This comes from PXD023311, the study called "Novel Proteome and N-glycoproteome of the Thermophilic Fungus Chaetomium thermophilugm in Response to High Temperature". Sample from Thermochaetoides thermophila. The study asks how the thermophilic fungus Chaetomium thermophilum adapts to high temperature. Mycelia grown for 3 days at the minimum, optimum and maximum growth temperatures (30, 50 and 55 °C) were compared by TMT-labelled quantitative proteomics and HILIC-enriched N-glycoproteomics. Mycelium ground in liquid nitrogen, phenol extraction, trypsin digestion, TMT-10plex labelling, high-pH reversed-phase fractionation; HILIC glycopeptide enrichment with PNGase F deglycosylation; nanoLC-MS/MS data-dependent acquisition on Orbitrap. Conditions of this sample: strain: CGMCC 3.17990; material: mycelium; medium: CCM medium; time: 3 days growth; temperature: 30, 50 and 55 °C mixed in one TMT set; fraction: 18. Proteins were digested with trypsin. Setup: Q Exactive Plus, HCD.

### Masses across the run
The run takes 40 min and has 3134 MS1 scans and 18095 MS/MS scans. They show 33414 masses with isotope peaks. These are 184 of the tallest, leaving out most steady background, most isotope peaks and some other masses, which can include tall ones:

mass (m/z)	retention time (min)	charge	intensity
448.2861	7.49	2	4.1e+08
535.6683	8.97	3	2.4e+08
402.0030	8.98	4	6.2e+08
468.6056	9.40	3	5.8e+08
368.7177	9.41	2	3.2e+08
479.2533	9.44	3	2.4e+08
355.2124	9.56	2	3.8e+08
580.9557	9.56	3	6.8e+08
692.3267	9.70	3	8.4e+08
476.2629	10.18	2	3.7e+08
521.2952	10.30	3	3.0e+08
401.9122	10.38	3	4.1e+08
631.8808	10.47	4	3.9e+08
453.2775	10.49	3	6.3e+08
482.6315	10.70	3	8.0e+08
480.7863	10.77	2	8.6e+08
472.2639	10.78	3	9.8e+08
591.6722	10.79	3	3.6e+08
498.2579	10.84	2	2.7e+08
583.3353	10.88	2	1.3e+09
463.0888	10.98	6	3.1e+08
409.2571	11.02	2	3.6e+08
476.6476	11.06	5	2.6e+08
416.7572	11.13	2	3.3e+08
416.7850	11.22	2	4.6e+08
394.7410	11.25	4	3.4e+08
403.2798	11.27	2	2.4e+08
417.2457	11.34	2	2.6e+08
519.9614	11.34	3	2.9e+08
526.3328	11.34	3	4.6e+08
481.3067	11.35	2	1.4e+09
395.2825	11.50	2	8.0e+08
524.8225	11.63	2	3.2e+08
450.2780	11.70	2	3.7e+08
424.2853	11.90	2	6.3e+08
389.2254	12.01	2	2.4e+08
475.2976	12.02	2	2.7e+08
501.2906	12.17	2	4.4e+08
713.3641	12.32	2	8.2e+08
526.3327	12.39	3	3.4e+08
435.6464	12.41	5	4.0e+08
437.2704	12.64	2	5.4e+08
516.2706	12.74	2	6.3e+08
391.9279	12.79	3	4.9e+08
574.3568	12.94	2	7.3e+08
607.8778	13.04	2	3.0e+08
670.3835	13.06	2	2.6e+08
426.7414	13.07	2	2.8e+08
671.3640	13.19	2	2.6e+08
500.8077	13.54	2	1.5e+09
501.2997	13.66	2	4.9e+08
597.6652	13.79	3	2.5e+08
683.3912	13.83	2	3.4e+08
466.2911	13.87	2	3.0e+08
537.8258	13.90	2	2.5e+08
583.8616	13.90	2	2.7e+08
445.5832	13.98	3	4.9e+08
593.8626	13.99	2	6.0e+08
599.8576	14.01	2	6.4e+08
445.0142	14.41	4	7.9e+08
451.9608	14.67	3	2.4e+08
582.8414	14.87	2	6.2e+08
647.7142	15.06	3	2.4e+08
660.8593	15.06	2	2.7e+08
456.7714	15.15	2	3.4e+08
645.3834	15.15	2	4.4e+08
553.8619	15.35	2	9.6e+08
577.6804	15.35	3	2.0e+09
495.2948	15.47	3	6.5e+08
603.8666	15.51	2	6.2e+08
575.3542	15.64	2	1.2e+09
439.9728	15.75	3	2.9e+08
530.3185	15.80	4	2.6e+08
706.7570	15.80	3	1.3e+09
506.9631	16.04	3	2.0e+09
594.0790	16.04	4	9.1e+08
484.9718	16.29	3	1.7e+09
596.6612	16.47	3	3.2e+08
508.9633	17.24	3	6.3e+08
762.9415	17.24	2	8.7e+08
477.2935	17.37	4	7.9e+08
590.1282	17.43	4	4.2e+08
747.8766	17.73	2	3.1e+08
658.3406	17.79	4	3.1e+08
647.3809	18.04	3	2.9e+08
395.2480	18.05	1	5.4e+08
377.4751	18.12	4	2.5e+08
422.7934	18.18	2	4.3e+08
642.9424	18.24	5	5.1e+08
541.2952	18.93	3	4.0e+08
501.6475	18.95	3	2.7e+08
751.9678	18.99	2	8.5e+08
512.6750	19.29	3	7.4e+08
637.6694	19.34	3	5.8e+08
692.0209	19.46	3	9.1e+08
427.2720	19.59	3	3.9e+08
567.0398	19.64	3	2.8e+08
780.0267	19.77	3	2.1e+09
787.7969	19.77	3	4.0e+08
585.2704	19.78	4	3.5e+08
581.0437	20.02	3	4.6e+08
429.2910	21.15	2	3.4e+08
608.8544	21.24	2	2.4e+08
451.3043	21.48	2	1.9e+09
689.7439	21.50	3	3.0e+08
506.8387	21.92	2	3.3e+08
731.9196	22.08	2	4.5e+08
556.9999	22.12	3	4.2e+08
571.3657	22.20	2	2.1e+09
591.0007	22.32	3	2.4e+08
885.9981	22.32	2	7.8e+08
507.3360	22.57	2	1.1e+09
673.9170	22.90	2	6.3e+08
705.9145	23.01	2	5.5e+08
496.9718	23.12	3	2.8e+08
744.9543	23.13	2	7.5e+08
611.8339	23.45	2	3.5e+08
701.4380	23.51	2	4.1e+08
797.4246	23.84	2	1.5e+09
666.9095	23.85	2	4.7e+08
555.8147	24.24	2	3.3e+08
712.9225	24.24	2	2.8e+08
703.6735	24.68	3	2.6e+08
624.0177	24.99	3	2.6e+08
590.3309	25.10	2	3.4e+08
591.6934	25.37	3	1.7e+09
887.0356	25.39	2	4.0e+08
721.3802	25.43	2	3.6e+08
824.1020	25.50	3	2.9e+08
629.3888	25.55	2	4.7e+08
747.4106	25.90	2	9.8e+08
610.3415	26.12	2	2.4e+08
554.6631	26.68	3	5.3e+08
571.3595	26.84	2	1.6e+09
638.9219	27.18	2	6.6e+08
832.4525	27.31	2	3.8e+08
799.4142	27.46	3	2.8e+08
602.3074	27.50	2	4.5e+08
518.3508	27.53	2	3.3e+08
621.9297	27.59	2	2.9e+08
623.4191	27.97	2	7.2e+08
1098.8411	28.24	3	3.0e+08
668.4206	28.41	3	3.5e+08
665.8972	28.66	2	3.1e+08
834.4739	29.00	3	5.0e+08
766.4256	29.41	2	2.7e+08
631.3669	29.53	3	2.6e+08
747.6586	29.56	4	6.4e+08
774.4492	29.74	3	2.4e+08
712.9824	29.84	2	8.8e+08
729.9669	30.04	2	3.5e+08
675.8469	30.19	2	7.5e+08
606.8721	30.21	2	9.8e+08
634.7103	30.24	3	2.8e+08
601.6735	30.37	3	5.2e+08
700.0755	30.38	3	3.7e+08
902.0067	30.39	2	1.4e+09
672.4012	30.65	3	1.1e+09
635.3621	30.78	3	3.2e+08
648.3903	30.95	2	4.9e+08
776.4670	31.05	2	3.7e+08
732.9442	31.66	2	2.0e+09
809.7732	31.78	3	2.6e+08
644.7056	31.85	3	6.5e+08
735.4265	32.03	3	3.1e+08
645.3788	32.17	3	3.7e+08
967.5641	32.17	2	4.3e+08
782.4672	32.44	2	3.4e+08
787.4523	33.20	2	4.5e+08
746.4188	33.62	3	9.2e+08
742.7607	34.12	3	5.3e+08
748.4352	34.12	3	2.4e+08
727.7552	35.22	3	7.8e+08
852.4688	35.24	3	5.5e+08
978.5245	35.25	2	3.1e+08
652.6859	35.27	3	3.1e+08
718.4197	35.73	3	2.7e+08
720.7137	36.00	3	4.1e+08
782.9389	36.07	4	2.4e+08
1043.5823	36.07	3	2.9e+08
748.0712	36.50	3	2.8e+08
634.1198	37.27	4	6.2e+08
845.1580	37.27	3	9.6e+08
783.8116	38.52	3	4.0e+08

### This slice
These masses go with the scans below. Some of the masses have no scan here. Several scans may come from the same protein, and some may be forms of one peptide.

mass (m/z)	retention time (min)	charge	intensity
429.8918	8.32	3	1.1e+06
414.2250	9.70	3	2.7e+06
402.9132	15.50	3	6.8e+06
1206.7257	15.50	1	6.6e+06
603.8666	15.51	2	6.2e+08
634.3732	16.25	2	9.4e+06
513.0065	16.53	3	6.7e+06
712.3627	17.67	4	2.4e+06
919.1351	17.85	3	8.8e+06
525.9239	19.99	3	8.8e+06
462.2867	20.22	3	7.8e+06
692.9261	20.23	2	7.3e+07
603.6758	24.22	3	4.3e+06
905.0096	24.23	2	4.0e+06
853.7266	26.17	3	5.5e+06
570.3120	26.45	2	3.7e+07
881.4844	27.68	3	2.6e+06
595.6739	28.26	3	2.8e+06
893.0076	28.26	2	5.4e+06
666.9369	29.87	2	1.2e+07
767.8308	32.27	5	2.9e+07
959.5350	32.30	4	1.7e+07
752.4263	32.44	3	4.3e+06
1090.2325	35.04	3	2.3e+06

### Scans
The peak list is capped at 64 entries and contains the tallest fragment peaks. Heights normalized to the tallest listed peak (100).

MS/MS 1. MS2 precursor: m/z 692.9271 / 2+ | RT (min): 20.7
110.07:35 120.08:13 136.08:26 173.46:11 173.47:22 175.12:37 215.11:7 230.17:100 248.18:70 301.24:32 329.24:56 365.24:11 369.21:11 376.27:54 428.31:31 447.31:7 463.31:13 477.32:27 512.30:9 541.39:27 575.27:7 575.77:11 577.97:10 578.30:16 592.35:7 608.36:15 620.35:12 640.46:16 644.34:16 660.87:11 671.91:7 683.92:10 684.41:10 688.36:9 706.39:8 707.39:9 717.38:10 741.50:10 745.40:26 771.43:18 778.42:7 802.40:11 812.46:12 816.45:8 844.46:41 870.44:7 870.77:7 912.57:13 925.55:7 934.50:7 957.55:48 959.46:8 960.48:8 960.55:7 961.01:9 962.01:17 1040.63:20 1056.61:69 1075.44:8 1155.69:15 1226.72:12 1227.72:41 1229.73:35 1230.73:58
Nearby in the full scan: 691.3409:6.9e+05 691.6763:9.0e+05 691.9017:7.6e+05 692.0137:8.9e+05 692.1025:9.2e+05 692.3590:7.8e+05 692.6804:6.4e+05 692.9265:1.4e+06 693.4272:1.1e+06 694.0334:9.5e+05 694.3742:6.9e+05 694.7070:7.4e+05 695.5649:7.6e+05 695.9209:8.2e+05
Call: [+229.1629]-VVIVTGGGAGIGR
Match probability: 99%
Not ruled out: none
Interpreted peaks: {"175.12": "y1+", "215.11": "y2-NH3+", "230.17": "whole tag", "301.24": "a1+", "329.24": "b1+", "428.31": "b2+", "541.39": "b3+", "640.46": "b4+", "644.34": "y8+", "683.92": "prec-H2O++", "684.41": "prec-NH3++", "741.50": "b5+", "745.40": "y9+", "844.46": "y10+", "912.57": "b8+", "957.55": "y11+", "1040.63": "b10+", "1056.61": "y12+"}

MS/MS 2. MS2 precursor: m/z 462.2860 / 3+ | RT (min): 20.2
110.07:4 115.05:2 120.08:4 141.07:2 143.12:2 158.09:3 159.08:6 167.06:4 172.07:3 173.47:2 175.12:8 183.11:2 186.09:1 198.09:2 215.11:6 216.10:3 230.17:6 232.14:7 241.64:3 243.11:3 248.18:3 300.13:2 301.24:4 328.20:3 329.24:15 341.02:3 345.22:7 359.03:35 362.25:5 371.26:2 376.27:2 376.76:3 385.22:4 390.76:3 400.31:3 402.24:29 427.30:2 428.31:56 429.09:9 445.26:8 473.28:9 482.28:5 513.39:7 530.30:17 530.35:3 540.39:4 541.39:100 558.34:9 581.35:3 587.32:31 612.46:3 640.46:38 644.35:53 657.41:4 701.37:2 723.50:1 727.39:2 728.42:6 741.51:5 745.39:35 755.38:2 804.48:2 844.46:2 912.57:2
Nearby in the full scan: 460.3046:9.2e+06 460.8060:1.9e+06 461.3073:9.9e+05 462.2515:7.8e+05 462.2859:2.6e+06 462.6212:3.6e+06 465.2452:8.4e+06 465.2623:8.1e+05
Same neutral mass as scan 1, in a different charge state. The peaks in common include scan 1's b3+, b4+, b5+, b8+, y1+, y8+, y9+ and y10+.
Call: [+229.1629]-VVIVTGGGAGIGR
Match probability: 99%
Not ruled out: none
Interpreted peaks: {"115.05": "GG internal", "141.07": "TG-H2O internal", "158.09": "y1-NH3+", "159.08": "TG internal", "172.07": "GGG internal", "175.12": "y1+", "186.09": "GGA internal", "198.09": "TGG-H2O internal", "215.11": "y2-NH3+", "216.10": "TGG internal", "230.17": "whole tag", "232.14": "y2+", "243.11": "GGGA internal", "301.24": "a1+", "328.20": "y3-NH3+", "329.24": "b1+", "345.22": "y3+", "385.22": "y4-NH3+", "400.31": "a2+", "402.24": "y4+", "428.31": "b2+", "473.28": "y5+", "513.39": "a3+", "530.30": "y6+", "541.39": "b3+", "587.32": "y7+", "612.46": "a4+", "640.46": "b4+", "644.35": "y8+", "723.50": "b5-H2O+", "727.39": "y9-H2O+", "741.51": "b5+", "745.39": "y9+", "844.46": "y10+", "912.57": "b8+"}

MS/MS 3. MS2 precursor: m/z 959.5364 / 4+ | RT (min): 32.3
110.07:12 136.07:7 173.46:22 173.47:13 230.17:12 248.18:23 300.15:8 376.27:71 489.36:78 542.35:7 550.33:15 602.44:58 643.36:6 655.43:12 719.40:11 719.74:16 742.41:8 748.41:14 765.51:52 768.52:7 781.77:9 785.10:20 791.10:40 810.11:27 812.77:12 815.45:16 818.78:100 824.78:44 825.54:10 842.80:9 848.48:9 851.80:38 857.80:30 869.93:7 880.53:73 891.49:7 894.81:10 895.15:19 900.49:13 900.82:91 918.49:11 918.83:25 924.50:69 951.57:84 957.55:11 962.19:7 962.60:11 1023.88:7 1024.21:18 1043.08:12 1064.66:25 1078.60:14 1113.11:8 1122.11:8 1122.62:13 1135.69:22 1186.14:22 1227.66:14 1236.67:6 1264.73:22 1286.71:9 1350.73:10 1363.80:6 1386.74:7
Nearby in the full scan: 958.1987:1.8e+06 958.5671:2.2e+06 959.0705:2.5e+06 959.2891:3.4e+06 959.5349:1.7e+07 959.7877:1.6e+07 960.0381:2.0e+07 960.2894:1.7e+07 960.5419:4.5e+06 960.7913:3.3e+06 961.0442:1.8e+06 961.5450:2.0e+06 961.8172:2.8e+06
Call: TK[+229.1629]QAILIGHHGENTIAGNASQTVEALADYLIK[+229.1629]
Match probability: 90%
Not ruled out: none
Interpreted peaks: {"110.07": "H immonium", "136.07": "Y immonium", "230.17": "whole tag", "300.15": "VEA internal", "376.27": "y1+", "489.36": "y2+", "602.44": "y3+", "719.40": "b19+++", "719.74": "b19+++ 13C", "748.41": "b20+++", "765.51": "y4+", "791.10": "b21+++", "824.78": "b22+++", "857.80": "b23+++", "880.53": "y5+", "900.82": "b24+++", "924.50": "b25+++", "951.57": "y6+", "957.55": "b16++", "962.19": "b26+++", "1024.21": "b28+++", "1043.08": "b18++", "1064.66": "y7+", "1078.60": "b19++", "1113.11": "b20-H2O++", "1122.11": "b20++", "1122.62": "b20++ 13C", "1135.69": "y8+", "1186.14": "b21++", "1227.66": "b22-H2O++", "1236.67": "b22++", "1264.73": "y9+", "1350.73": "b24++", "1363.80": "y10+"}

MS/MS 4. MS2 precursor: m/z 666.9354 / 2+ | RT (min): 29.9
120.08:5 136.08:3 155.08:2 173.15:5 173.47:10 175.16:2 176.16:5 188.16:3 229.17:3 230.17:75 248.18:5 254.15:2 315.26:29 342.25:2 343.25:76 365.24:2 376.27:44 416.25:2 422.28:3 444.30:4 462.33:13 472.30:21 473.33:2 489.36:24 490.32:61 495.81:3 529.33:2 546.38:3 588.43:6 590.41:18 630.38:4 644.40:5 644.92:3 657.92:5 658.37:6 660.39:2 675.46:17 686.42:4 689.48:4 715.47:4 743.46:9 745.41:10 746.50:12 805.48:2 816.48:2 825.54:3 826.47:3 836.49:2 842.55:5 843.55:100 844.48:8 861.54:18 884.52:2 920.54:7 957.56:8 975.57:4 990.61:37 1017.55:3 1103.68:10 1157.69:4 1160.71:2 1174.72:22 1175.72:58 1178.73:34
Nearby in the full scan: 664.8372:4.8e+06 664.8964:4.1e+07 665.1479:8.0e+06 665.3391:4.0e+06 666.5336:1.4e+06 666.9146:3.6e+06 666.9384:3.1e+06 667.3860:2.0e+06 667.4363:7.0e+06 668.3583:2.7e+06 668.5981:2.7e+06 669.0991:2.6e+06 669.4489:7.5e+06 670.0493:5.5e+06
Call: [+229.1629]-LFPGVTLK[+229.1629]
Match probability: 99%
Not ruled out: none
Interpreted peaks: {"120.08": "F immonium", "155.08": "PG internal", "230.17": "whole tag", "254.15": "PGV internal", "315.26": "a1+", "343.25": "b1+", "365.24": "y5-NH3++", "376.27": "y1+", "422.28": "y6++", "462.33": "a2+", "489.36": "y2+", "490.32": "b2+", "495.81": "y7++", "590.41": "y3+", "644.40": "b4+", "715.47": "a5+", "743.46": "b5+", "746.50": "y5+", "825.54": "y6-H2O+", "843.55": "y6+", "990.61": "y7+"}

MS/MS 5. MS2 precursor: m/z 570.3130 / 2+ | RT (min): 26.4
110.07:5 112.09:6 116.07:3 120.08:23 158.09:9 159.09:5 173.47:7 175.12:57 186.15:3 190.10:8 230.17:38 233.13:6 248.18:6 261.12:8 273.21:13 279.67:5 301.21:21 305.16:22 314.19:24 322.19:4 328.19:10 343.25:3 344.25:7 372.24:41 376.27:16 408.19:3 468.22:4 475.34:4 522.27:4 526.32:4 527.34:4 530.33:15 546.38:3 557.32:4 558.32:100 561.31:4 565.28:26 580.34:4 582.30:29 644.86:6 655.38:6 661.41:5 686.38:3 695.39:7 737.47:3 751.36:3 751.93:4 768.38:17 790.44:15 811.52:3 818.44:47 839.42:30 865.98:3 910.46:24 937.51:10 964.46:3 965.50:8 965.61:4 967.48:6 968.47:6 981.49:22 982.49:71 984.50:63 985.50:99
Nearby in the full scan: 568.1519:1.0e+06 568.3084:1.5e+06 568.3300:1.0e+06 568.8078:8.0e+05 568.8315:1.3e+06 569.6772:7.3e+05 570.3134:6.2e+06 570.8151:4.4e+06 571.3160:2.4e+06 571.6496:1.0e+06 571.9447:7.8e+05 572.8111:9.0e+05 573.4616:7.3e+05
Call: [+229.1629]-AAWPYFR
Match probability: 99%
Not ruled out: none
Interpreted peaks: {"112.09": "R-NH3 immonium", "120.08": "F immonium", "158.09": "y1-NH3+", "159.09": "W immonium", "175.12": "y1+", "230.17": "whole tag", "233.13": "PY-CO internal", "261.12": "PY internal", "273.21": "a1+", "301.21": "b1+", "305.16": "y2-NH3+", "322.19": "y2+", "344.25": "a2+", "372.24": "b2+", "408.19": "PYF internal", "468.22": "y3-NH3+", "530.33": "a3+", "558.32": "b3+", "561.31": "prec-H2O++", "565.28": "y4-NH3+", "582.30": "y4+", "655.38": "b4+", "751.36": "y5-NH3+", "768.38": "y5+", "790.44": "a5+", "818.44": "b5+", "839.42": "y6+", "937.51": "a6+", "965.50": "b6+"}

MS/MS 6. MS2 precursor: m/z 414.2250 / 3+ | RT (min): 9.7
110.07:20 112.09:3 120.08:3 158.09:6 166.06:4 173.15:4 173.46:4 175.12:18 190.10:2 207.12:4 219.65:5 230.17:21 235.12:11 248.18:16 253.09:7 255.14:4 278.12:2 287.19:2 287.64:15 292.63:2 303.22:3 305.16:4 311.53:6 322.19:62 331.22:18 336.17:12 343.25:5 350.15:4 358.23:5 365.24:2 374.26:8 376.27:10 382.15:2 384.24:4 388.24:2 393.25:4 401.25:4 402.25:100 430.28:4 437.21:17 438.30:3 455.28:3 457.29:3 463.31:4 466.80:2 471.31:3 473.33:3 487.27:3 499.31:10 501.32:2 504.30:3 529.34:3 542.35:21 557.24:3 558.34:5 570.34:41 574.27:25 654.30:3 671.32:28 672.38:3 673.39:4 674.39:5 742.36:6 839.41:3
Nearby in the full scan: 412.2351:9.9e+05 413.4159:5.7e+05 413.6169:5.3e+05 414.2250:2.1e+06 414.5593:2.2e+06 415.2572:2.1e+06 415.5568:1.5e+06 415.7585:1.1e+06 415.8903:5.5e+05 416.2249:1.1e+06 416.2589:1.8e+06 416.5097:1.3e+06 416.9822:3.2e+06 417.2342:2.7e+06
Call: [+229.1629]-TAPAPHDFR
Match probability: 99%
Not ruled out: none
Interpreted peaks: {"110.07": "H immonium", "112.09": "R-NH3 immonium", "120.08": "F immonium", "158.09": "y1-NH3+", "175.12": "y1+", "207.12": "PH-CO internal", "230.17": "whole tag", "235.12": "PH internal", "253.09": "HD internal", "287.64": "y4++", "303.22": "a1+", "305.16": "y2-NH3+", "322.19": "y2+", "331.22": "b1+", "336.17": "y5++", "350.15": "PHD internal", "374.26": "a2+", "384.24": "b2-H2O+", "402.25": "b2+", "437.21": "y3+", "471.31": "a3+", "499.31": "b3+", "542.35": "a4+", "557.24": "y4-NH3+", "570.34": "b4+", "574.27": "y4+", "654.30": "y5-NH3+", "671.32": "y5+", "742.36": "y6+", "839.41": "y7+"}

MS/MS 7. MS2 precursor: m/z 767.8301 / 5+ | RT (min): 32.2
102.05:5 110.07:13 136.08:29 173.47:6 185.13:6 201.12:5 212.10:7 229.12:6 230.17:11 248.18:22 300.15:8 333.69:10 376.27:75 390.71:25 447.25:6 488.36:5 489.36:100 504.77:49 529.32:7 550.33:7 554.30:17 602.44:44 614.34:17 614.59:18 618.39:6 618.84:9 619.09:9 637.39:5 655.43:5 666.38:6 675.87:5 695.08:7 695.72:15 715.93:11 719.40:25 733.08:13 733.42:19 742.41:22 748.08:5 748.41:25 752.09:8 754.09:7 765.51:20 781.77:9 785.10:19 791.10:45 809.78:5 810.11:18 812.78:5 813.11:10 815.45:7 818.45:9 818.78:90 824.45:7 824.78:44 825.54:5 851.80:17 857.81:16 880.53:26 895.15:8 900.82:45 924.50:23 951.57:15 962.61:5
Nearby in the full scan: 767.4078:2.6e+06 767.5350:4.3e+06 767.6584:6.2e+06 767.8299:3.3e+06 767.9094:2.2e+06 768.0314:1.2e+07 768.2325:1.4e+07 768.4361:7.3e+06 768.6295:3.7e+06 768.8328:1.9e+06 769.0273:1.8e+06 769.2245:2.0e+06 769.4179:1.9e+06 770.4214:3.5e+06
The same neutral mass as scan 3, in a different charge state and at about the same time. Shared peaks include scan 3's b24+++, b25+++, y1+, y2+, y3+, y4+, y5+ and y6+.
Call: TK[+229.1629]QAILIGHHGENTIAGNASQTVEALADYLIK[+229.1629]
Match probability: 85%
Not ruled out: none
Interpreted peaks: {"102.05": "E immonium", "110.07": "H immonium", "136.08": "Y immonium", "185.13": "AI internal", "201.12": "TV internal", "229.12": "VE internal", "230.17": "whole tag", "376.27": "y1+", "489.36": "y2+", "602.44": "y3+", "695.72": "b18+++", "719.40": "b19+++", "748.41": "b20+++", "765.51": "y4+", "791.10": "b21+++", "824.78": "b22+++", "857.81": "b23+++", "880.53": "y5+", "900.82": "b24+++", "924.50": "b25+++", "951.57": "y6+"}

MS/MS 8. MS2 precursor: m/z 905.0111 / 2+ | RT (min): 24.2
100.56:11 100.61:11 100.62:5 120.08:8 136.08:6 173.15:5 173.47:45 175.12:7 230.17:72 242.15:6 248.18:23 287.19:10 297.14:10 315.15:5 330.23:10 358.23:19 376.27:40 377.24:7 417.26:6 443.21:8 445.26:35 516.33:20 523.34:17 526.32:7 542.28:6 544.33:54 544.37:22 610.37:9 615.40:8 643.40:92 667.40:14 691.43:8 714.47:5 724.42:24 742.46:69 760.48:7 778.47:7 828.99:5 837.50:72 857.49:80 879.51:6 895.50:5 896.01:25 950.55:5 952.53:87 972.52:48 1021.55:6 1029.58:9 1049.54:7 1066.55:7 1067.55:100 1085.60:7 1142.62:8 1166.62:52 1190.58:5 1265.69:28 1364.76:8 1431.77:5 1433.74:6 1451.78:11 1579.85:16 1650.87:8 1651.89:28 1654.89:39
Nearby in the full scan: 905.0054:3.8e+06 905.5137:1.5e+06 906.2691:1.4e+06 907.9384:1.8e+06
Call: [+229.1629]-GASVVVN[+0.9840]DLGGSFK[+229.1629]
Match probability: 99%
Not ruled out: none
Interpreted peaks: {"120.08": "F immonium", "230.17": "whole tag", "287.19": "b1+", "330.23": "a2+", "358.23": "b2+", "376.27": "y1+", "417.26": "a3+", "443.21": "VN[+0.9840]DL internal", "445.26": "b3+", "516.33": "a4+", "523.34": "y2+", "526.32": "b4-H2O+", "544.33": "b4+", "610.37": "y3+", "615.40": "a5+", "643.40": "b5+", "667.40": "y4+", "714.47": "a6+", "724.42": "y5+", "742.46": "b6+", "837.50": "y6+", "857.49": "b7+", "896.01": "prec-H2O++", "952.53": "y7+", "972.52": "b8+", "1049.54": "y8-H2O+", "1067.55": "y8+", "1085.60": "b9+", "1142.62": "b10+", "1166.62": "y9+", "1265.69": "y10+", "1364.76": "y11+", "1433.74": "b13+"}

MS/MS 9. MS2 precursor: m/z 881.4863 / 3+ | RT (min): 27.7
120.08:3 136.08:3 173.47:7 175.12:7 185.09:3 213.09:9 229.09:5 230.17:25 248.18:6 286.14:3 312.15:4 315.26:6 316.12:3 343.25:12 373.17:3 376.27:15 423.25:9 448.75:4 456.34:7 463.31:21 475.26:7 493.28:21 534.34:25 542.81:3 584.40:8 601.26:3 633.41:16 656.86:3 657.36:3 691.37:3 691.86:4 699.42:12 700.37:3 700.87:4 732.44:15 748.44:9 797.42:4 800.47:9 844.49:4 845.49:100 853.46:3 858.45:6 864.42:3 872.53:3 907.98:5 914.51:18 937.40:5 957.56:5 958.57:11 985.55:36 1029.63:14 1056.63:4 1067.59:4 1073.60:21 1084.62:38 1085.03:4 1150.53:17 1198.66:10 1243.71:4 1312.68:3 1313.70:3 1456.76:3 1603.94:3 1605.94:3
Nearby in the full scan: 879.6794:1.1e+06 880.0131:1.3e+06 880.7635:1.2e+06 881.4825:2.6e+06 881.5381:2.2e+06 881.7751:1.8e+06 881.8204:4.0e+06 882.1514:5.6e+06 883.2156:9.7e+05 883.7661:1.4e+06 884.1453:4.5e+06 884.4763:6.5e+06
Call: [+229.1629]-LIQDTNAVNNSGIDLPDVASK[+229.1629]
Match probability: 99%
Not ruled out: none
Interpreted peaks: {"185.09": "PD-CO internal", "213.09": "PD internal", "229.09": "NN internal", "230.17": "whole tag", "286.14": "GID internal", "312.15": "PDV internal", "315.26": "a1+", "316.12": "NNS internal", "343.25": "b1+", "373.17": "SGID internal", "376.27": "y1+", "423.25": "y6++", "456.34": "b2+", "463.31": "y2+", "534.34": "y3+", "584.40": "b3+", "633.41": "y4+", "657.36": "y11-NH3++", "699.42": "b4+", "748.44": "y5+", "800.47": "b5+", "845.49": "y6+", "914.51": "b6+", "957.56": "a7+", "958.57": "y7+", "985.55": "b7+", "1056.63": "a8+", "1067.59": "b8-NH3+", "1073.60": "y8+", "1084.62": "b8+", "1198.66": "b9+", "1243.71": "y10+", "1313.70": "y11-NH3+", "1456.76": "b12+"}

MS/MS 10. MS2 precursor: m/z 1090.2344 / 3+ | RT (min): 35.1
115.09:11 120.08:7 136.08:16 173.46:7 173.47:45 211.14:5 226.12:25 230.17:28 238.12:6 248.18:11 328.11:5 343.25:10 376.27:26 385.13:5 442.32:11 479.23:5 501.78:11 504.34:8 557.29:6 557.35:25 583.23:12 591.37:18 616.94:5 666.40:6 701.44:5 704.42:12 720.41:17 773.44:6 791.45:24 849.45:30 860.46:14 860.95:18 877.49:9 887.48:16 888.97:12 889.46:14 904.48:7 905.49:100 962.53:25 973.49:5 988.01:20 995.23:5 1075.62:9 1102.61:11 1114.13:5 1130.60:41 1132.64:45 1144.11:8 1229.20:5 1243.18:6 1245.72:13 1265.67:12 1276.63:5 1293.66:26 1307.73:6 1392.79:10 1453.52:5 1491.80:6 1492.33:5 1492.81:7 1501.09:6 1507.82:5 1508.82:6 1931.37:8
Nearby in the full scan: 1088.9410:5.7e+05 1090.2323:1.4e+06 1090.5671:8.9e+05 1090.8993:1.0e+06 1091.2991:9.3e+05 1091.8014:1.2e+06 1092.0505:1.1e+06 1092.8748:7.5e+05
Call: [+229.1629]-IVDFSNPQYPTGPN[+0.9840]DFLGLLEESQK[+229.1629] isolated at M+1
Match probability: 85%
Not ruled out: none
Interpreted peaks: {"120.08": "F immonium", "136.08": "Y immonium", "226.12": "PQ internal", "230.17": "whole tag", "328.11": "PN[+0.9840]D internal", "343.25": "b1+", "376.27": "y1+", "385.13": "GPN[+0.9840]D internal", "442.32": "b2+", "504.34": "y2+", "557.35": "b3+", "583.23": "PTGPN[+0.9840]D internal", "591.37": "y3+", "704.42": "b4+", "720.41": "y4+", "773.44": "b5-H2O+", "791.45": "b5+", "849.45": "y5+", "860.46": "y13++", "877.49": "a6+", "887.48": "b6-H2O+", "888.97": "y14++", "889.46": "y14++ 13C", "905.49": "b6+", "962.53": "y6+", "988.01": "y16++", "1075.62": "y7+", "1102.61": "a8+", "1130.60": "b8+", "1132.64": "y8+", "1245.72": "y9+", "1265.67": "a9+", "1276.63": "b9-NH3+", "1293.66": "b9+", "1392.79": "y10+", "1507.82": "y11+", "1508.82": "y11+ 13C"}

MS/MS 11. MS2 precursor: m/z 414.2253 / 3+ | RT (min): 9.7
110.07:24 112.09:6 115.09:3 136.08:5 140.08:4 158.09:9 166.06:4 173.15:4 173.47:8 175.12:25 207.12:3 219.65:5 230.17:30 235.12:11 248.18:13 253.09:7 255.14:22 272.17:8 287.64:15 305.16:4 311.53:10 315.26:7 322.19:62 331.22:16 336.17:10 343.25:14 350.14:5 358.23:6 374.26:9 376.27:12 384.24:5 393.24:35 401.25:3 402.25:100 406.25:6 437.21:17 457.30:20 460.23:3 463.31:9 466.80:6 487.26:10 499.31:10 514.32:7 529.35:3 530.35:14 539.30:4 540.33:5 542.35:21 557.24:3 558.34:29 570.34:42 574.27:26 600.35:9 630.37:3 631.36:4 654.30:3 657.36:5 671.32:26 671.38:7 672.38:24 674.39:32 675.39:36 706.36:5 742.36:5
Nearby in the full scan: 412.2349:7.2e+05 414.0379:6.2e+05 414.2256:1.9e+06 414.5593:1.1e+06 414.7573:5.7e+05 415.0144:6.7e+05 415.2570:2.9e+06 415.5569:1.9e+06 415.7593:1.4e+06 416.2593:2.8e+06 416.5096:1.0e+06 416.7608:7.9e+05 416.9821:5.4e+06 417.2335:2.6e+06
Same precursor as scan 6 and at about the same time. Recurring here: scan 6's y1+, y2+, y3+, y4+, y4++, y5+, y5++ and y6+.
Call: [+229.1629]-TAPAPHDFR
Match probability: 99%
Not ruled out: none
Interpreted peaks: {"110.07": "H immonium", "112.09": "R-NH3 immonium", "158.09": "y1-NH3+", "175.12": "y1+", "207.12": "PH-CO internal", "230.17": "whole tag", "235.12": "PH internal", "253.09": "HD internal", "287.64": "y4++", "305.16": "y2-NH3+", "322.19": "y2+", "331.22": "b1+", "336.17": "y5++", "350.14": "PHD internal", "374.26": "a2+", "384.24": "b2-H2O+", "402.25": "b2+", "437.21": "y3+", "499.31": "b3+", "542.35": "a4+", "557.24": "y4-NH3+", "570.34": "b4+", "574.27": "y4+", "654.30": "y5-NH3+", "671.32": "y5+", "742.36": "y6+"}

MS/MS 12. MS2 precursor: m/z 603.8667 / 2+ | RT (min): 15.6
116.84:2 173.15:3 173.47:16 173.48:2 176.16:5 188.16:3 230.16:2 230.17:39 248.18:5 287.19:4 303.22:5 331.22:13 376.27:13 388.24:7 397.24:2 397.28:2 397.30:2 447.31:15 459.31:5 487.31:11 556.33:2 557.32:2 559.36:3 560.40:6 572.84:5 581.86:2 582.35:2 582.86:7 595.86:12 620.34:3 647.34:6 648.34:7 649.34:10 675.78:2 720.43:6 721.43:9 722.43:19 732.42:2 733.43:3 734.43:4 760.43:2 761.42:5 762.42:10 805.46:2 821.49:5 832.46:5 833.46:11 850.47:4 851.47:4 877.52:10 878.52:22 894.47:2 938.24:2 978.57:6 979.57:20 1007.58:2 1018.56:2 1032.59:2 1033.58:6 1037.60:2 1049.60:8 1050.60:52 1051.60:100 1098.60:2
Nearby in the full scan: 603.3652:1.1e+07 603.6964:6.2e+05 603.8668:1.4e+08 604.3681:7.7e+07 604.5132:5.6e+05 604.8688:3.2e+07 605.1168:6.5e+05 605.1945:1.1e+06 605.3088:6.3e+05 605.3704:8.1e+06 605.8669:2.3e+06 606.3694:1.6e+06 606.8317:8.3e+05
Call: [+229.1629]-TGVC[+57.0215]IAK[+229.1629]
Match probability: 99%
Not ruled out: none
Interpreted peaks: {"230.17": "whole tag", "303.22": "a1+", "331.22": "b1+", "376.27": "y1+", "388.24": "b2+", "447.31": "y2+", "459.31": "a3+", "487.31": "b3+", "560.40": "y3+", "647.34": "b4+", "720.43": "y4+", "760.43": "b5+"}

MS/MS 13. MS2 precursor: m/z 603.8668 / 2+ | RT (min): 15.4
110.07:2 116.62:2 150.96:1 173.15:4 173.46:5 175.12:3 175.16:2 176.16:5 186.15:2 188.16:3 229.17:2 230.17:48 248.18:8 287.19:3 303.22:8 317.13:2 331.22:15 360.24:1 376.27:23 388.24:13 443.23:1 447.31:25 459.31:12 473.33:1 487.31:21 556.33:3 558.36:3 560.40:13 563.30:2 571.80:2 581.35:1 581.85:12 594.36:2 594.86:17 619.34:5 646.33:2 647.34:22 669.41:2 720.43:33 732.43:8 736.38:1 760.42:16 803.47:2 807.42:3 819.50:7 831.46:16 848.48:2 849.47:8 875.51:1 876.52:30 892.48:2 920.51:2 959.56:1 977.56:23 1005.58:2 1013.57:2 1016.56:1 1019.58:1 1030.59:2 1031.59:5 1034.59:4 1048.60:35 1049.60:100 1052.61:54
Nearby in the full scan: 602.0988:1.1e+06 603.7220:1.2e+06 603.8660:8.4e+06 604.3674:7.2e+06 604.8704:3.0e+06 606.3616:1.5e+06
Same precursor as scan 12 and at about the same time. Shared peaks include scan 12's b2+, b3+, b4+, b5+, y1+, y2+, y3+ and y4+.
Call: [+229.1629]-TGVC[+57.0215]IAK[+229.1629]
Match probability: 99%
Not ruled out: none
Interpreted peaks: {"230.17": "whole tag", "303.22": "a1+", "317.13": "GVC[+57.0215] internal", "331.22": "b1+", "360.24": "a2+", "376.27": "y1+", "388.24": "b2+", "447.31": "y2+", "459.31": "a3+", "487.31": "b3+", "560.40": "y3+", "594.86": "prec-H2O++", "619.34": "a4+", "647.34": "b4+", "720.43": "y4+", "732.43": "a5+", "760.42": "b5+", "803.47": "a6+", "819.50": "y5+", "831.46": "b6+", "876.52": "y6+"}

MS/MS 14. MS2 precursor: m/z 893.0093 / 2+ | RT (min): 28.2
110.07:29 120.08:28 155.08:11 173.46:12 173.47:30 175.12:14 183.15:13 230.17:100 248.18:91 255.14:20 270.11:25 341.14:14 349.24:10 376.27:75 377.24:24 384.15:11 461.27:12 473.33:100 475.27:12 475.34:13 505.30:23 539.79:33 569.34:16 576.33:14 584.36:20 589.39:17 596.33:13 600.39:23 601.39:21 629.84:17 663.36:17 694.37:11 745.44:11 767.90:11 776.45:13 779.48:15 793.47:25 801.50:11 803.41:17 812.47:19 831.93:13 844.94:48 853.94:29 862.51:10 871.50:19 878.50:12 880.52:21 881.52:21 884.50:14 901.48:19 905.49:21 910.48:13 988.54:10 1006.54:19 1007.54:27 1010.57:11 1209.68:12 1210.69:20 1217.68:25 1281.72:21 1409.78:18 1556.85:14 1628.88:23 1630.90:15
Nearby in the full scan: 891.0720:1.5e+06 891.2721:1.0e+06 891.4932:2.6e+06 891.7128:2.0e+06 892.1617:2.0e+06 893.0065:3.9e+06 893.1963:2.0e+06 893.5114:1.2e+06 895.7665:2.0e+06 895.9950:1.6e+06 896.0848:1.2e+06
Call: [+229.1629]-FQASLETPIPSLPR
Match probability: 99%
Not ruled out: none
Interpreted peaks: {"120.08": "F immonium", "175.12": "y1+", "230.17": "whole tag", "255.14": "y2-NH3+", "349.24": "a1+", "377.24": "b1+", "505.30": "b2+", "569.34": "y5+", "576.33": "b3+", "596.33": "y11-H2O++", "663.36": "b4+", "776.45": "b5+", "779.48": "y7+", "862.51": "y8-H2O+", "880.52": "y8+", "881.52": "y8+ 13C", "884.50": "prec-NH3++", "905.49": "b6+", "1006.54": "b7+", "1209.68": "y11+"}

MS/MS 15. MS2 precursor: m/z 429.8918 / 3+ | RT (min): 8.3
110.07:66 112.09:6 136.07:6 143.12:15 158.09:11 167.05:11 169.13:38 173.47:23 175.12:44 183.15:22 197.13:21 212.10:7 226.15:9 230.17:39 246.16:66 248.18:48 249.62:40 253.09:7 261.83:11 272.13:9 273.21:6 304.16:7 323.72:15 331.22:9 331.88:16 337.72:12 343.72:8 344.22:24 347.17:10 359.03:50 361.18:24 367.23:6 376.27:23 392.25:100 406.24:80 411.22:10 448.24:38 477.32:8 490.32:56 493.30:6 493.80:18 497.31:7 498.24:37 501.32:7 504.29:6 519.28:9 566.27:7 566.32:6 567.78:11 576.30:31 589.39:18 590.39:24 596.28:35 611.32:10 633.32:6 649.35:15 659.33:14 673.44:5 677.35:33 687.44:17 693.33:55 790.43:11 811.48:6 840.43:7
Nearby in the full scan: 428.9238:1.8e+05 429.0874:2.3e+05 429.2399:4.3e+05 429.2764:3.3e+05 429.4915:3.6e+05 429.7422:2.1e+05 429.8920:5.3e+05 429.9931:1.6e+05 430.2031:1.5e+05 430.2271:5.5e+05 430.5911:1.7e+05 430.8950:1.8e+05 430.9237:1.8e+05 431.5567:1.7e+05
Call: [+229.1629]-W[+31.9898]AGTLHDAR
Match probability: 90%
Not ruled out: none
Interpreted peaks: {"110.07": "H immonium", "112.09": "R-NH3 immonium", "158.09": "y1-NH3+", "175.12": "y1+", "230.17": "whole tag", "246.16": "y2+", "249.62": "y4++", "361.18": "y3+", "448.24": "b1+", "498.24": "y4+", "519.28": "b2+", "576.30": "b3+", "611.32": "y5+", "649.35": "a4+", "659.33": "b4-H2O+", "677.35": "b4+", "790.43": "b5+", "840.43": "y8+"}

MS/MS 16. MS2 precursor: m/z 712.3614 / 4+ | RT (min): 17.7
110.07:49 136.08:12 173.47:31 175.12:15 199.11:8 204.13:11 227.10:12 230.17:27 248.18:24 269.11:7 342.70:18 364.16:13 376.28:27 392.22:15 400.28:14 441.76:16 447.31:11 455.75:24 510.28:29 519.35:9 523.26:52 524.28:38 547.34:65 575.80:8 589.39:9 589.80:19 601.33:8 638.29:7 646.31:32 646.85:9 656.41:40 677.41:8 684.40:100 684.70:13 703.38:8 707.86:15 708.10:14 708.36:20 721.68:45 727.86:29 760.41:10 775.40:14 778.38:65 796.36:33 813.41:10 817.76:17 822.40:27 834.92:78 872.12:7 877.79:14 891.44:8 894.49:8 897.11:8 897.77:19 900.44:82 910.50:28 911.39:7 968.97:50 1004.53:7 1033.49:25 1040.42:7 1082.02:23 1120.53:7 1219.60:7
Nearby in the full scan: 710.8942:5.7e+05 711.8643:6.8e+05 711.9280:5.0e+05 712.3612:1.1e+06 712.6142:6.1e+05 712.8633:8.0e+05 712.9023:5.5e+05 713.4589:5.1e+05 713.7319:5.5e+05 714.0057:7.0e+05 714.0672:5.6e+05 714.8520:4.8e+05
Call: [+229.1629]-GLFHPEHMITGK[+229.1629]EDASN[+0.9840]NYAR
Match probability: 98%
Not ruled out: none
Interpreted peaks: {"110.07": "H immonium", "136.08": "Y immonium", "175.12": "y1+", "199.11": "PE-CO internal", "227.10": "PE internal", "230.17": "whole tag", "269.11": "HM internal", "342.70": "b4++", "364.16": "HPE internal", "400.28": "b2+", "455.75": "b6++", "519.35": "a3+", "523.26": "y4+", "524.28": "b7++", "547.34": "b3+", "589.80": "b8++", "638.29": "y5+", "646.31": "y15+++", "656.41": "a4+", "684.40": "b4+", "707.86": "prec-H2O++++", "708.10": "prec-NH3++++", "708.36": "prec-NH3++++ 13C", "721.68": "y17+++", "727.86": "y11++", "775.40": "b17+++", "778.38": "y12++", "796.36": "y7+", "813.41": "b18+++", "834.92": "y13++", "891.44": "b20+++", "900.44": "y14++", "910.50": "b6+", "911.39": "y8+", "968.97": "y15++", "1033.49": "y16++", "1040.42": "y9+", "1082.02": "y17++"}

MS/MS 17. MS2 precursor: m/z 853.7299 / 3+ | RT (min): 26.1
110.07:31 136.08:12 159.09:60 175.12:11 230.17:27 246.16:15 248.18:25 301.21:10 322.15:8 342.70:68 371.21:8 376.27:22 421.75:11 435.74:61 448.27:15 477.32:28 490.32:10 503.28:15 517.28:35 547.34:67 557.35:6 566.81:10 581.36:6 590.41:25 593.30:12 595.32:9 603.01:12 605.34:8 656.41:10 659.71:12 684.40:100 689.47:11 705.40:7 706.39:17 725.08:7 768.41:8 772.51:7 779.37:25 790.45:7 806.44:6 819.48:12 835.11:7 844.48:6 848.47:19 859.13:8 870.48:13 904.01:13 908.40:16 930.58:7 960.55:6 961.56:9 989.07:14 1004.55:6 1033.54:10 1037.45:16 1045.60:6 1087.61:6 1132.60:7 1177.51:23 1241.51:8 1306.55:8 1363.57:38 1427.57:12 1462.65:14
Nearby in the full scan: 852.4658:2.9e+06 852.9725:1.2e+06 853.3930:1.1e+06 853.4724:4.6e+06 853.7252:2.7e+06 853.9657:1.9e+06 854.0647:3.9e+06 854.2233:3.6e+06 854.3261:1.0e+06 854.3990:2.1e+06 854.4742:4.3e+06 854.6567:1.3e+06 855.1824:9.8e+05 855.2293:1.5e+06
Call: [+229.1629]-AFVHWYVGEGM[+15.9949]EEGEFAEAR
Match probability: 99%
Not ruled out: none
Interpreted peaks: {"110.07": "H immonium", "136.08": "Y immonium", "159.09": "W immonium", "175.12": "y1+", "230.17": "whole tag", "246.16": "y2+", "301.21": "b1+", "342.70": "b4++", "435.74": "b5++", "448.27": "b2+", "517.28": "b6++", "547.34": "b3+", "566.81": "b7++", "593.30": "y5+", "595.32": "b8++", "656.41": "a4+", "684.40": "b4+", "779.37": "y7+", "870.48": "b5+", "908.40": "y8+", "1033.54": "b6+", "1037.45": "y9+", "1132.60": "b7+", "1177.51": "y11-CH4SO+", "1241.51": "y11+", "1306.55": "y12-CH4SO+", "1363.57": "y13-CH4SO+", "1427.57": "y13+", "1462.65": "y14-CH4SO+"}

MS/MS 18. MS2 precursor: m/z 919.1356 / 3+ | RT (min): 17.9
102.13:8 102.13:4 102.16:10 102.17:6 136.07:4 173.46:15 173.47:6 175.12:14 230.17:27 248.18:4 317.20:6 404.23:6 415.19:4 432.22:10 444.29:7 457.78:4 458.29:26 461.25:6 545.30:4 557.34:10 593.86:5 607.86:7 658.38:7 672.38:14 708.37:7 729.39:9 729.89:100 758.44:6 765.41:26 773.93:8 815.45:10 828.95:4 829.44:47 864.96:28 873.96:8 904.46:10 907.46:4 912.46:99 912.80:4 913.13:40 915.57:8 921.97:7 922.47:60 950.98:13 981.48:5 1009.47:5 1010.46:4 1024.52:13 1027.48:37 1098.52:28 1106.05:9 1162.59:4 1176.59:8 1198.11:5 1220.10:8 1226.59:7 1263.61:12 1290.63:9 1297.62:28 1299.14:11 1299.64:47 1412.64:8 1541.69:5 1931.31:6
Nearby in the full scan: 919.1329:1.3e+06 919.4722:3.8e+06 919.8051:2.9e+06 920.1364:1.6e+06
Call: [+229.1629]-SSGPK[+229.1629]PTTEDAQAN[+0.9840]GFYIAGER
Match probability: 99%
Not ruled out: none
Interpreted peaks: {"136.07": "Y immonium", "175.12": "y1+", "230.17": "whole tag", "317.20": "b1+", "404.23": "b2+", "415.19": "y4-NH3+", "432.22": "y4+", "458.29": "b5++", "461.25": "b3+", "545.30": "y5+", "557.34": "b7++", "607.86": "b8++", "672.38": "b9++", "708.37": "y6+", "729.89": "b10++", "765.41": "b11++", "829.44": "b12++", "864.96": "b13++", "912.46": "y8+", "913.13": "prec-H2O+++", "915.57": "b5+", "922.47": "b14++", "950.98": "b15++", "1009.47": "y9-H2O+", "1010.46": "y9-NH3+", "1024.52": "b16++", "1027.48": "y9+", "1098.52": "y10+", "1106.05": "b17++", "1162.59": "b18++", "1176.59": "y20++", "1198.11": "b19++", "1220.10": "y21++", "1226.59": "y11+", "1297.62": "y12+", "1412.64": "y13+", "1541.69": "y14+"}

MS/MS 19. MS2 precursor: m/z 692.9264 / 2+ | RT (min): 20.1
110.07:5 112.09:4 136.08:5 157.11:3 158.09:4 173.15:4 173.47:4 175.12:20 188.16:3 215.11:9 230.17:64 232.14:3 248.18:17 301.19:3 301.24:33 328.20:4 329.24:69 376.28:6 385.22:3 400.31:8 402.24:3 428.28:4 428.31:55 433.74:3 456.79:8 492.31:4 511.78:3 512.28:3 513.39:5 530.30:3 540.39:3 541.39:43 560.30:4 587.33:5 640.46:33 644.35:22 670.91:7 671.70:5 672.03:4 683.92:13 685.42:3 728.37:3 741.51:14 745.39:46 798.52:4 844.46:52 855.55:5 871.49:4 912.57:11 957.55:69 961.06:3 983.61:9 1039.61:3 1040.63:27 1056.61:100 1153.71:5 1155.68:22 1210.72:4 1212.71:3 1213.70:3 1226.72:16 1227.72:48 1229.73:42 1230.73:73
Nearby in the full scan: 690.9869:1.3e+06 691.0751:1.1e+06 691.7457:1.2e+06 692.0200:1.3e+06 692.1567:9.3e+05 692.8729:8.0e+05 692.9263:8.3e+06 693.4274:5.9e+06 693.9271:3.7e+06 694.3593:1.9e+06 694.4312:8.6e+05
Same precursor as scan 1. Recurring here: scan 1's b8+, b10+, y1+, y8+, y9+, y10+, y11+ and y12+.
Call: [+229.1629]-VVIVTGGGAGIGR
Match probability: 99%
Not ruled out: none
Interpreted peaks: {"112.09": "R-NH3 immonium", "157.11": "y1-H2O+", "158.09": "y1-NH3+", "175.12": "y1+", "215.11": "y2-NH3+", "230.17": "whole tag", "232.14": "y2+", "301.24": "a1+", "328.20": "y3-NH3+", "329.24": "b1+", "385.22": "y4-NH3+", "400.31": "a2+", "402.24": "y4+", "428.31": "b2+", "513.39": "a3+", "530.30": "y6+", "541.39": "b3+", "587.33": "y7+", "640.46": "b4+", "644.35": "y8+", "683.92": "prec-H2O++", "728.37": "y9-NH3+", "741.51": "b5+", "745.39": "y9+", "798.52": "b6+", "844.46": "y10+", "855.55": "b7+", "912.57": "b8+", "957.55": "y11+", "983.61": "b9+", "1040.63": "b10+", "1056.61": "y12+", "1153.71": "b11+"}

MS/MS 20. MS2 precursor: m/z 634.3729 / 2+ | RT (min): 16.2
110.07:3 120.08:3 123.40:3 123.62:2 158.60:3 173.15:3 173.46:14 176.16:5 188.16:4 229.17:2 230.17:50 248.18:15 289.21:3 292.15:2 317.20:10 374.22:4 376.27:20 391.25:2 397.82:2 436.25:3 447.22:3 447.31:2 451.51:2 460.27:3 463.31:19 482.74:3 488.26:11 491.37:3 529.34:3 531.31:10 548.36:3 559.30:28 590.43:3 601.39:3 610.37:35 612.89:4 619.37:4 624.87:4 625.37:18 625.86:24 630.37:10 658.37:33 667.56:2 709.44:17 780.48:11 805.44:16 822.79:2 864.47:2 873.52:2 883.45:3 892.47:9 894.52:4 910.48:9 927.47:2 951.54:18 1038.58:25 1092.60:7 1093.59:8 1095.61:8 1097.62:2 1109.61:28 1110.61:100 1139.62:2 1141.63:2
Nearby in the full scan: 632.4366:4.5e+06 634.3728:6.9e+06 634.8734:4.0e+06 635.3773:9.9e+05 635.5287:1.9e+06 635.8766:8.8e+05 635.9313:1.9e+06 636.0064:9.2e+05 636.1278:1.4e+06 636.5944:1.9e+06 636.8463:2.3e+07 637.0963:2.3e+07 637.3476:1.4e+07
Call: [+229.1629]-SGNAVFSK[+229.1629]
Match probability: 99%
Not ruled out: none
Interpreted peaks: {"120.08": "F immonium", "230.17": "whole tag", "289.21": "a1+", "317.20": "b1+", "374.22": "b2+", "376.27": "y1+", "460.27": "a3+", "463.31": "y2+", "488.26": "b3+", "531.31": "a4+", "559.30": "b4+", "610.37": "y3+", "625.37": "prec-H2O++", "625.86": "prec-NH3++", "630.37": "a5+", "658.37": "b5+", "709.44": "y4+", "780.48": "y5+", "805.44": "b6+", "864.47": "a7+", "892.47": "b7+", "894.52": "y6+", "951.54": "y7+"}

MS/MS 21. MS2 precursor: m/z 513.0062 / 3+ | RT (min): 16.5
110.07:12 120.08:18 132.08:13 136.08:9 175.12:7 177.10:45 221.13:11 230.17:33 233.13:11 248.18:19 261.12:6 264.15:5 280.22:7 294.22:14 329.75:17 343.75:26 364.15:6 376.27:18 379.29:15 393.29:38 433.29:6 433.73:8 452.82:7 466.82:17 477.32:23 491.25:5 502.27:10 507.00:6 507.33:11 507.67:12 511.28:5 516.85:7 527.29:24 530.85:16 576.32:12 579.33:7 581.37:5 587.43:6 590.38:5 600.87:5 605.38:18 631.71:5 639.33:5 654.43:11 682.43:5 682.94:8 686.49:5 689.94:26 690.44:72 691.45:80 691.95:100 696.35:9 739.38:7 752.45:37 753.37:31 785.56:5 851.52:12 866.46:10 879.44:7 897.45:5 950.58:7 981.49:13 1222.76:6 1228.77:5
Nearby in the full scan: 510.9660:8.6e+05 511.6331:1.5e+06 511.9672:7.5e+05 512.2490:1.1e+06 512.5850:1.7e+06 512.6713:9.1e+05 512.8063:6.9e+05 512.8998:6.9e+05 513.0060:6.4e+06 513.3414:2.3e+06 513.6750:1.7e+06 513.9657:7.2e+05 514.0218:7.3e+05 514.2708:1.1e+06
Call: [+229.1629]-K[+229.1629]VVFQTK[+229.1629]
Match probability: 99%
Not ruled out: none
Interpreted peaks: {"120.08": "F immonium", "230.17": "whole tag", "294.22": "b1++", "343.75": "b2++", "376.27": "y1+", "393.29": "b3++", "466.82": "b4++", "477.32": "y2+", "507.00": "prec-H2O+++", "507.33": "prec-NH3+++", "507.67": "prec-NH3+++ 13C", "530.85": "b5++", "581.37": "b6++", "587.43": "b1+", "605.38": "y3+", "686.49": "b2+", "752.45": "y4+", "785.56": "b3+", "851.52": "y5+", "950.58": "y6+"}

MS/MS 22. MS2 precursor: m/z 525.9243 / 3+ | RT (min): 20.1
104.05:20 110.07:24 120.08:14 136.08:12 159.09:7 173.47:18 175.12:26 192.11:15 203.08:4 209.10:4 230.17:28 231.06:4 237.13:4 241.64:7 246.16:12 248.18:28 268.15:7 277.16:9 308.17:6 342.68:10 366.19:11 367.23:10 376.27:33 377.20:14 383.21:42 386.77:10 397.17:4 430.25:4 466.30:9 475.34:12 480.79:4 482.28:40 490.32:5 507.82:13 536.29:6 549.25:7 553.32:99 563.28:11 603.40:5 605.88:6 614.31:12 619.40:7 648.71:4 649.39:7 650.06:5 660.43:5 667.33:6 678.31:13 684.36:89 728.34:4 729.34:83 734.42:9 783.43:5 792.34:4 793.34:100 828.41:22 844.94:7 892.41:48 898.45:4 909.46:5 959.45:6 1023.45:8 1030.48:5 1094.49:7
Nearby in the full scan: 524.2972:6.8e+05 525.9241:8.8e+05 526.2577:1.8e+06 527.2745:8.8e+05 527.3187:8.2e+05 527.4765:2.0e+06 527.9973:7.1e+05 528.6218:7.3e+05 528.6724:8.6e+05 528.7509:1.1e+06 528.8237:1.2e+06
Call: [+229.1629]-M[+15.9949]WDDVMAVHAR
Match probability: 99%
Not ruled out: none
Interpreted peaks: {"104.05": "M immonium", "110.07": "H immonium", "159.09": "W immonium", "175.12": "y1+", "192.11": "y3++", "203.08": "MA internal", "209.10": "HA internal", "230.17": "whole tag", "231.06": "DD internal", "237.13": "VH internal", "241.64": "y4++", "246.16": "y2+", "277.16": "y5++", "308.17": "AVH internal", "342.68": "y6++", "366.19": "y3-NH3+", "377.20": "b1+", "383.21": "y3+", "482.28": "y4+", "536.29": "y5-NH3+", "553.32": "y5+", "563.28": "b2+", "614.31": "b3-CH4SO+", "667.33": "y6-NH3+", "678.31": "b3+", "684.36": "y6+", "729.34": "b4-CH4SO+", "783.43": "y7+", "793.34": "b4+", "828.41": "b5-CH4SO+", "892.41": "b5+", "898.45": "y8+", "959.45": "b6-CH4SO+", "1023.45": "b6+", "1030.48": "b7-CH4SO+", "1094.49": "b7+"}

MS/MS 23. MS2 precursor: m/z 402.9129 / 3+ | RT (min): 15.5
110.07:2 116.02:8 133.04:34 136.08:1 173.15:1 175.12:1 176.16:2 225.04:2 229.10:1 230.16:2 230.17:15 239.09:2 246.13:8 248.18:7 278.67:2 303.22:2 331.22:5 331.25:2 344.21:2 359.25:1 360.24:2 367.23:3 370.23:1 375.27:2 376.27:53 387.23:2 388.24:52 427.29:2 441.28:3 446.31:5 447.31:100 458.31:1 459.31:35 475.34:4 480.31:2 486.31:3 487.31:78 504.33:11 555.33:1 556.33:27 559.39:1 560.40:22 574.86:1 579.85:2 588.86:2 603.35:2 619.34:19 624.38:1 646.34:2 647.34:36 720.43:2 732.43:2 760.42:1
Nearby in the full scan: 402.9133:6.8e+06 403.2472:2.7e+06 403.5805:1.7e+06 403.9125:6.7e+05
The same neutral mass as scan 12, in a different charge state and at about the same time. Recurring here: scan 12's b2+, b3+, b4+, b5+, y1+, y2+, y3+ and y4+.
Call: [+229.1629]-TGVC[+57.0215]IAK[+229.1629]
Match probability: 99%
Not ruled out: none
Interpreted peaks: {"133.04": "C(cam) immonium", "230.17": "whole tag", "303.22": "a1+", "331.22": "b1+", "359.25": "y1-NH3+", "360.24": "a2+", "370.23": "b2-H2O+", "376.27": "y1+", "388.24": "b2+", "447.31": "y2+", "459.31": "a3+", "487.31": "b3+", "560.40": "y3+", "619.34": "a4+", "647.34": "b4+", "720.43": "y4+", "732.43": "a5+", "760.42": "b5+"}

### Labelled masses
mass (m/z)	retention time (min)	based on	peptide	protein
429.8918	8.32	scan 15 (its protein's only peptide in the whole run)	[+229.1629]-W[+31.9898]AGTLHDAR	Conserved oligomeric Golgi complex subunit 3 (G0S277) (rests on one peptide)
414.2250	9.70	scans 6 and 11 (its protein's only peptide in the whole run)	[+229.1629]-TAPAPHDFR	Exonuclease domain-containing protein (G0SEE0) (rests on one peptide)
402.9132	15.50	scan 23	[+229.1629]-TGVC[+57.0215]IAK[+229.1629]	Profilin (G0S593)
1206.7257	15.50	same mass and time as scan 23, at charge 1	[+229.1629]-TGVC[+57.0215]IAK[+229.1629]	Profilin (G0S593)
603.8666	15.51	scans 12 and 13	[+229.1629]-TGVC[+57.0215]IAK[+229.1629]	Profilin (G0S593)
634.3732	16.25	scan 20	[+229.1629]-SGNAVFSK[+229.1629]	Putative transporter protein (G0RZT1)
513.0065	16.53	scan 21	[+229.1629]-K[+229.1629]VVFQTK[+229.1629]	Peroxisomal hydratase-dehydrogenase-epimerase (G0S3V4)
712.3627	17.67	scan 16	[+229.1629]-GLFHPEHMITGK[+229.1629]EDASN[+0.9840]NYAR	Tubulin alpha chain (G0S1Y1)
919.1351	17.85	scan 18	[+229.1629]-SSGPK[+229.1629]PTTEDAQAN[+0.9840]GFYIAGER	Profilin (G0S593)
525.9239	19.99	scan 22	[+229.1629]-M[+15.9949]WDDVMAVHAR	Peroxisomal hydratase-dehydrogenase-epimerase (G0S3V4)
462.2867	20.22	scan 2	[+229.1629]-VVIVTGGGAGIGR	Peroxisomal hydratase-dehydrogenase-epimerase (G0S3V4)
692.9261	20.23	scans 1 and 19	[+229.1629]-VVIVTGGGAGIGR	Peroxisomal hydratase-dehydrogenase-epimerase (G0S3V4)
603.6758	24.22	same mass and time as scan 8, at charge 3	[+229.1629]-GASVVVN[+0.9840]DLGGSFK[+229.1629]	Peroxisomal hydratase-dehydrogenase-epimerase (G0S3V4)
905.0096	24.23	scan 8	[+229.1629]-GASVVVN[+0.9840]DLGGSFK[+229.1629]	Peroxisomal hydratase-dehydrogenase-epimerase (G0S3V4)
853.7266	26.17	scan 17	[+229.1629]-AFVHWYVGEGM[+15.9949]EEGEFAEAR	Tubulin alpha chain (G0S1Y1)
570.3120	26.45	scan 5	[+229.1629]-AAWPYFR	Peroxisomal hydratase-dehydrogenase-epimerase (G0S3V4)
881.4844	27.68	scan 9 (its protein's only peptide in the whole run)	[+229.1629]-LIQDTNAVNNSGIDLPDVASK[+229.1629]	Putative heat shock protein (G0RY37) (rests on one peptide)
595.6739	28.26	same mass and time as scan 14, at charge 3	[+229.1629]-FQASLETPIPSLPR	Putative transporter protein (G0RZT1)
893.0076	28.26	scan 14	[+229.1629]-FQASLETPIPSLPR	Putative transporter protein (G0RZT1)
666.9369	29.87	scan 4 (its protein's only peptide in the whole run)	[+229.1629]-LFPGVTLK[+229.1629]	Btz domain-containing protein (G0SE83) (rests on one peptide)
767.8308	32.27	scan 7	TK[+229.1629]QAILIGHHGENTIAGNASQTVEALADYLIK[+229.1629]	Profilin (G0S593)
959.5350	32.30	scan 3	TK[+229.1629]QAILIGHHGENTIAGNASQTVEALADYLIK[+229.1629]	Profilin (G0S593)
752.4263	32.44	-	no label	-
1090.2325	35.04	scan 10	[+229.1629]-IVDFSNPQYPTGPN[+0.9840]DFLGLLEESQK[+229.1629] isolated at M+1	Peroxisomal hydratase-dehydrogenase-epimerase (G0S3V4)

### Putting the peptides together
- Scans 1, 2, 5, 8, 10, 19, 21 and 22: 6 peptides of Peroxisomal hydratase-dehydrogenase-epimerase (CTHT_0039010, G0S3V4, Chaetomium thermophilum). These scans cover residues 32-45, 132-138, 275-299, 315-327, 408-418 and 869-875 of its 892 residues.
- Scans 3, 7, 12, 13, 18 and 23: 3 peptides of Profilin (CTHT_0032700, G0S593, Chaetomium thermophilum). These scans cover residues 57-78 and 96-134 of its 137 residues.
- Scans 14 and 20: 2 peptides of Putative transporter protein (CTHT_0004080, G0RZT1, Chaetomium thermophilum). These scans cover residues 553-560 and 619-632 of its 1245 residues.
- Scans 16 and 17: 2 peptides of Tubulin alpha chain (CTHT_0015250, G0S1Y1, Chaetomium thermophilum). These scans cover residues 85-105 and 403-422 of its 449 residues.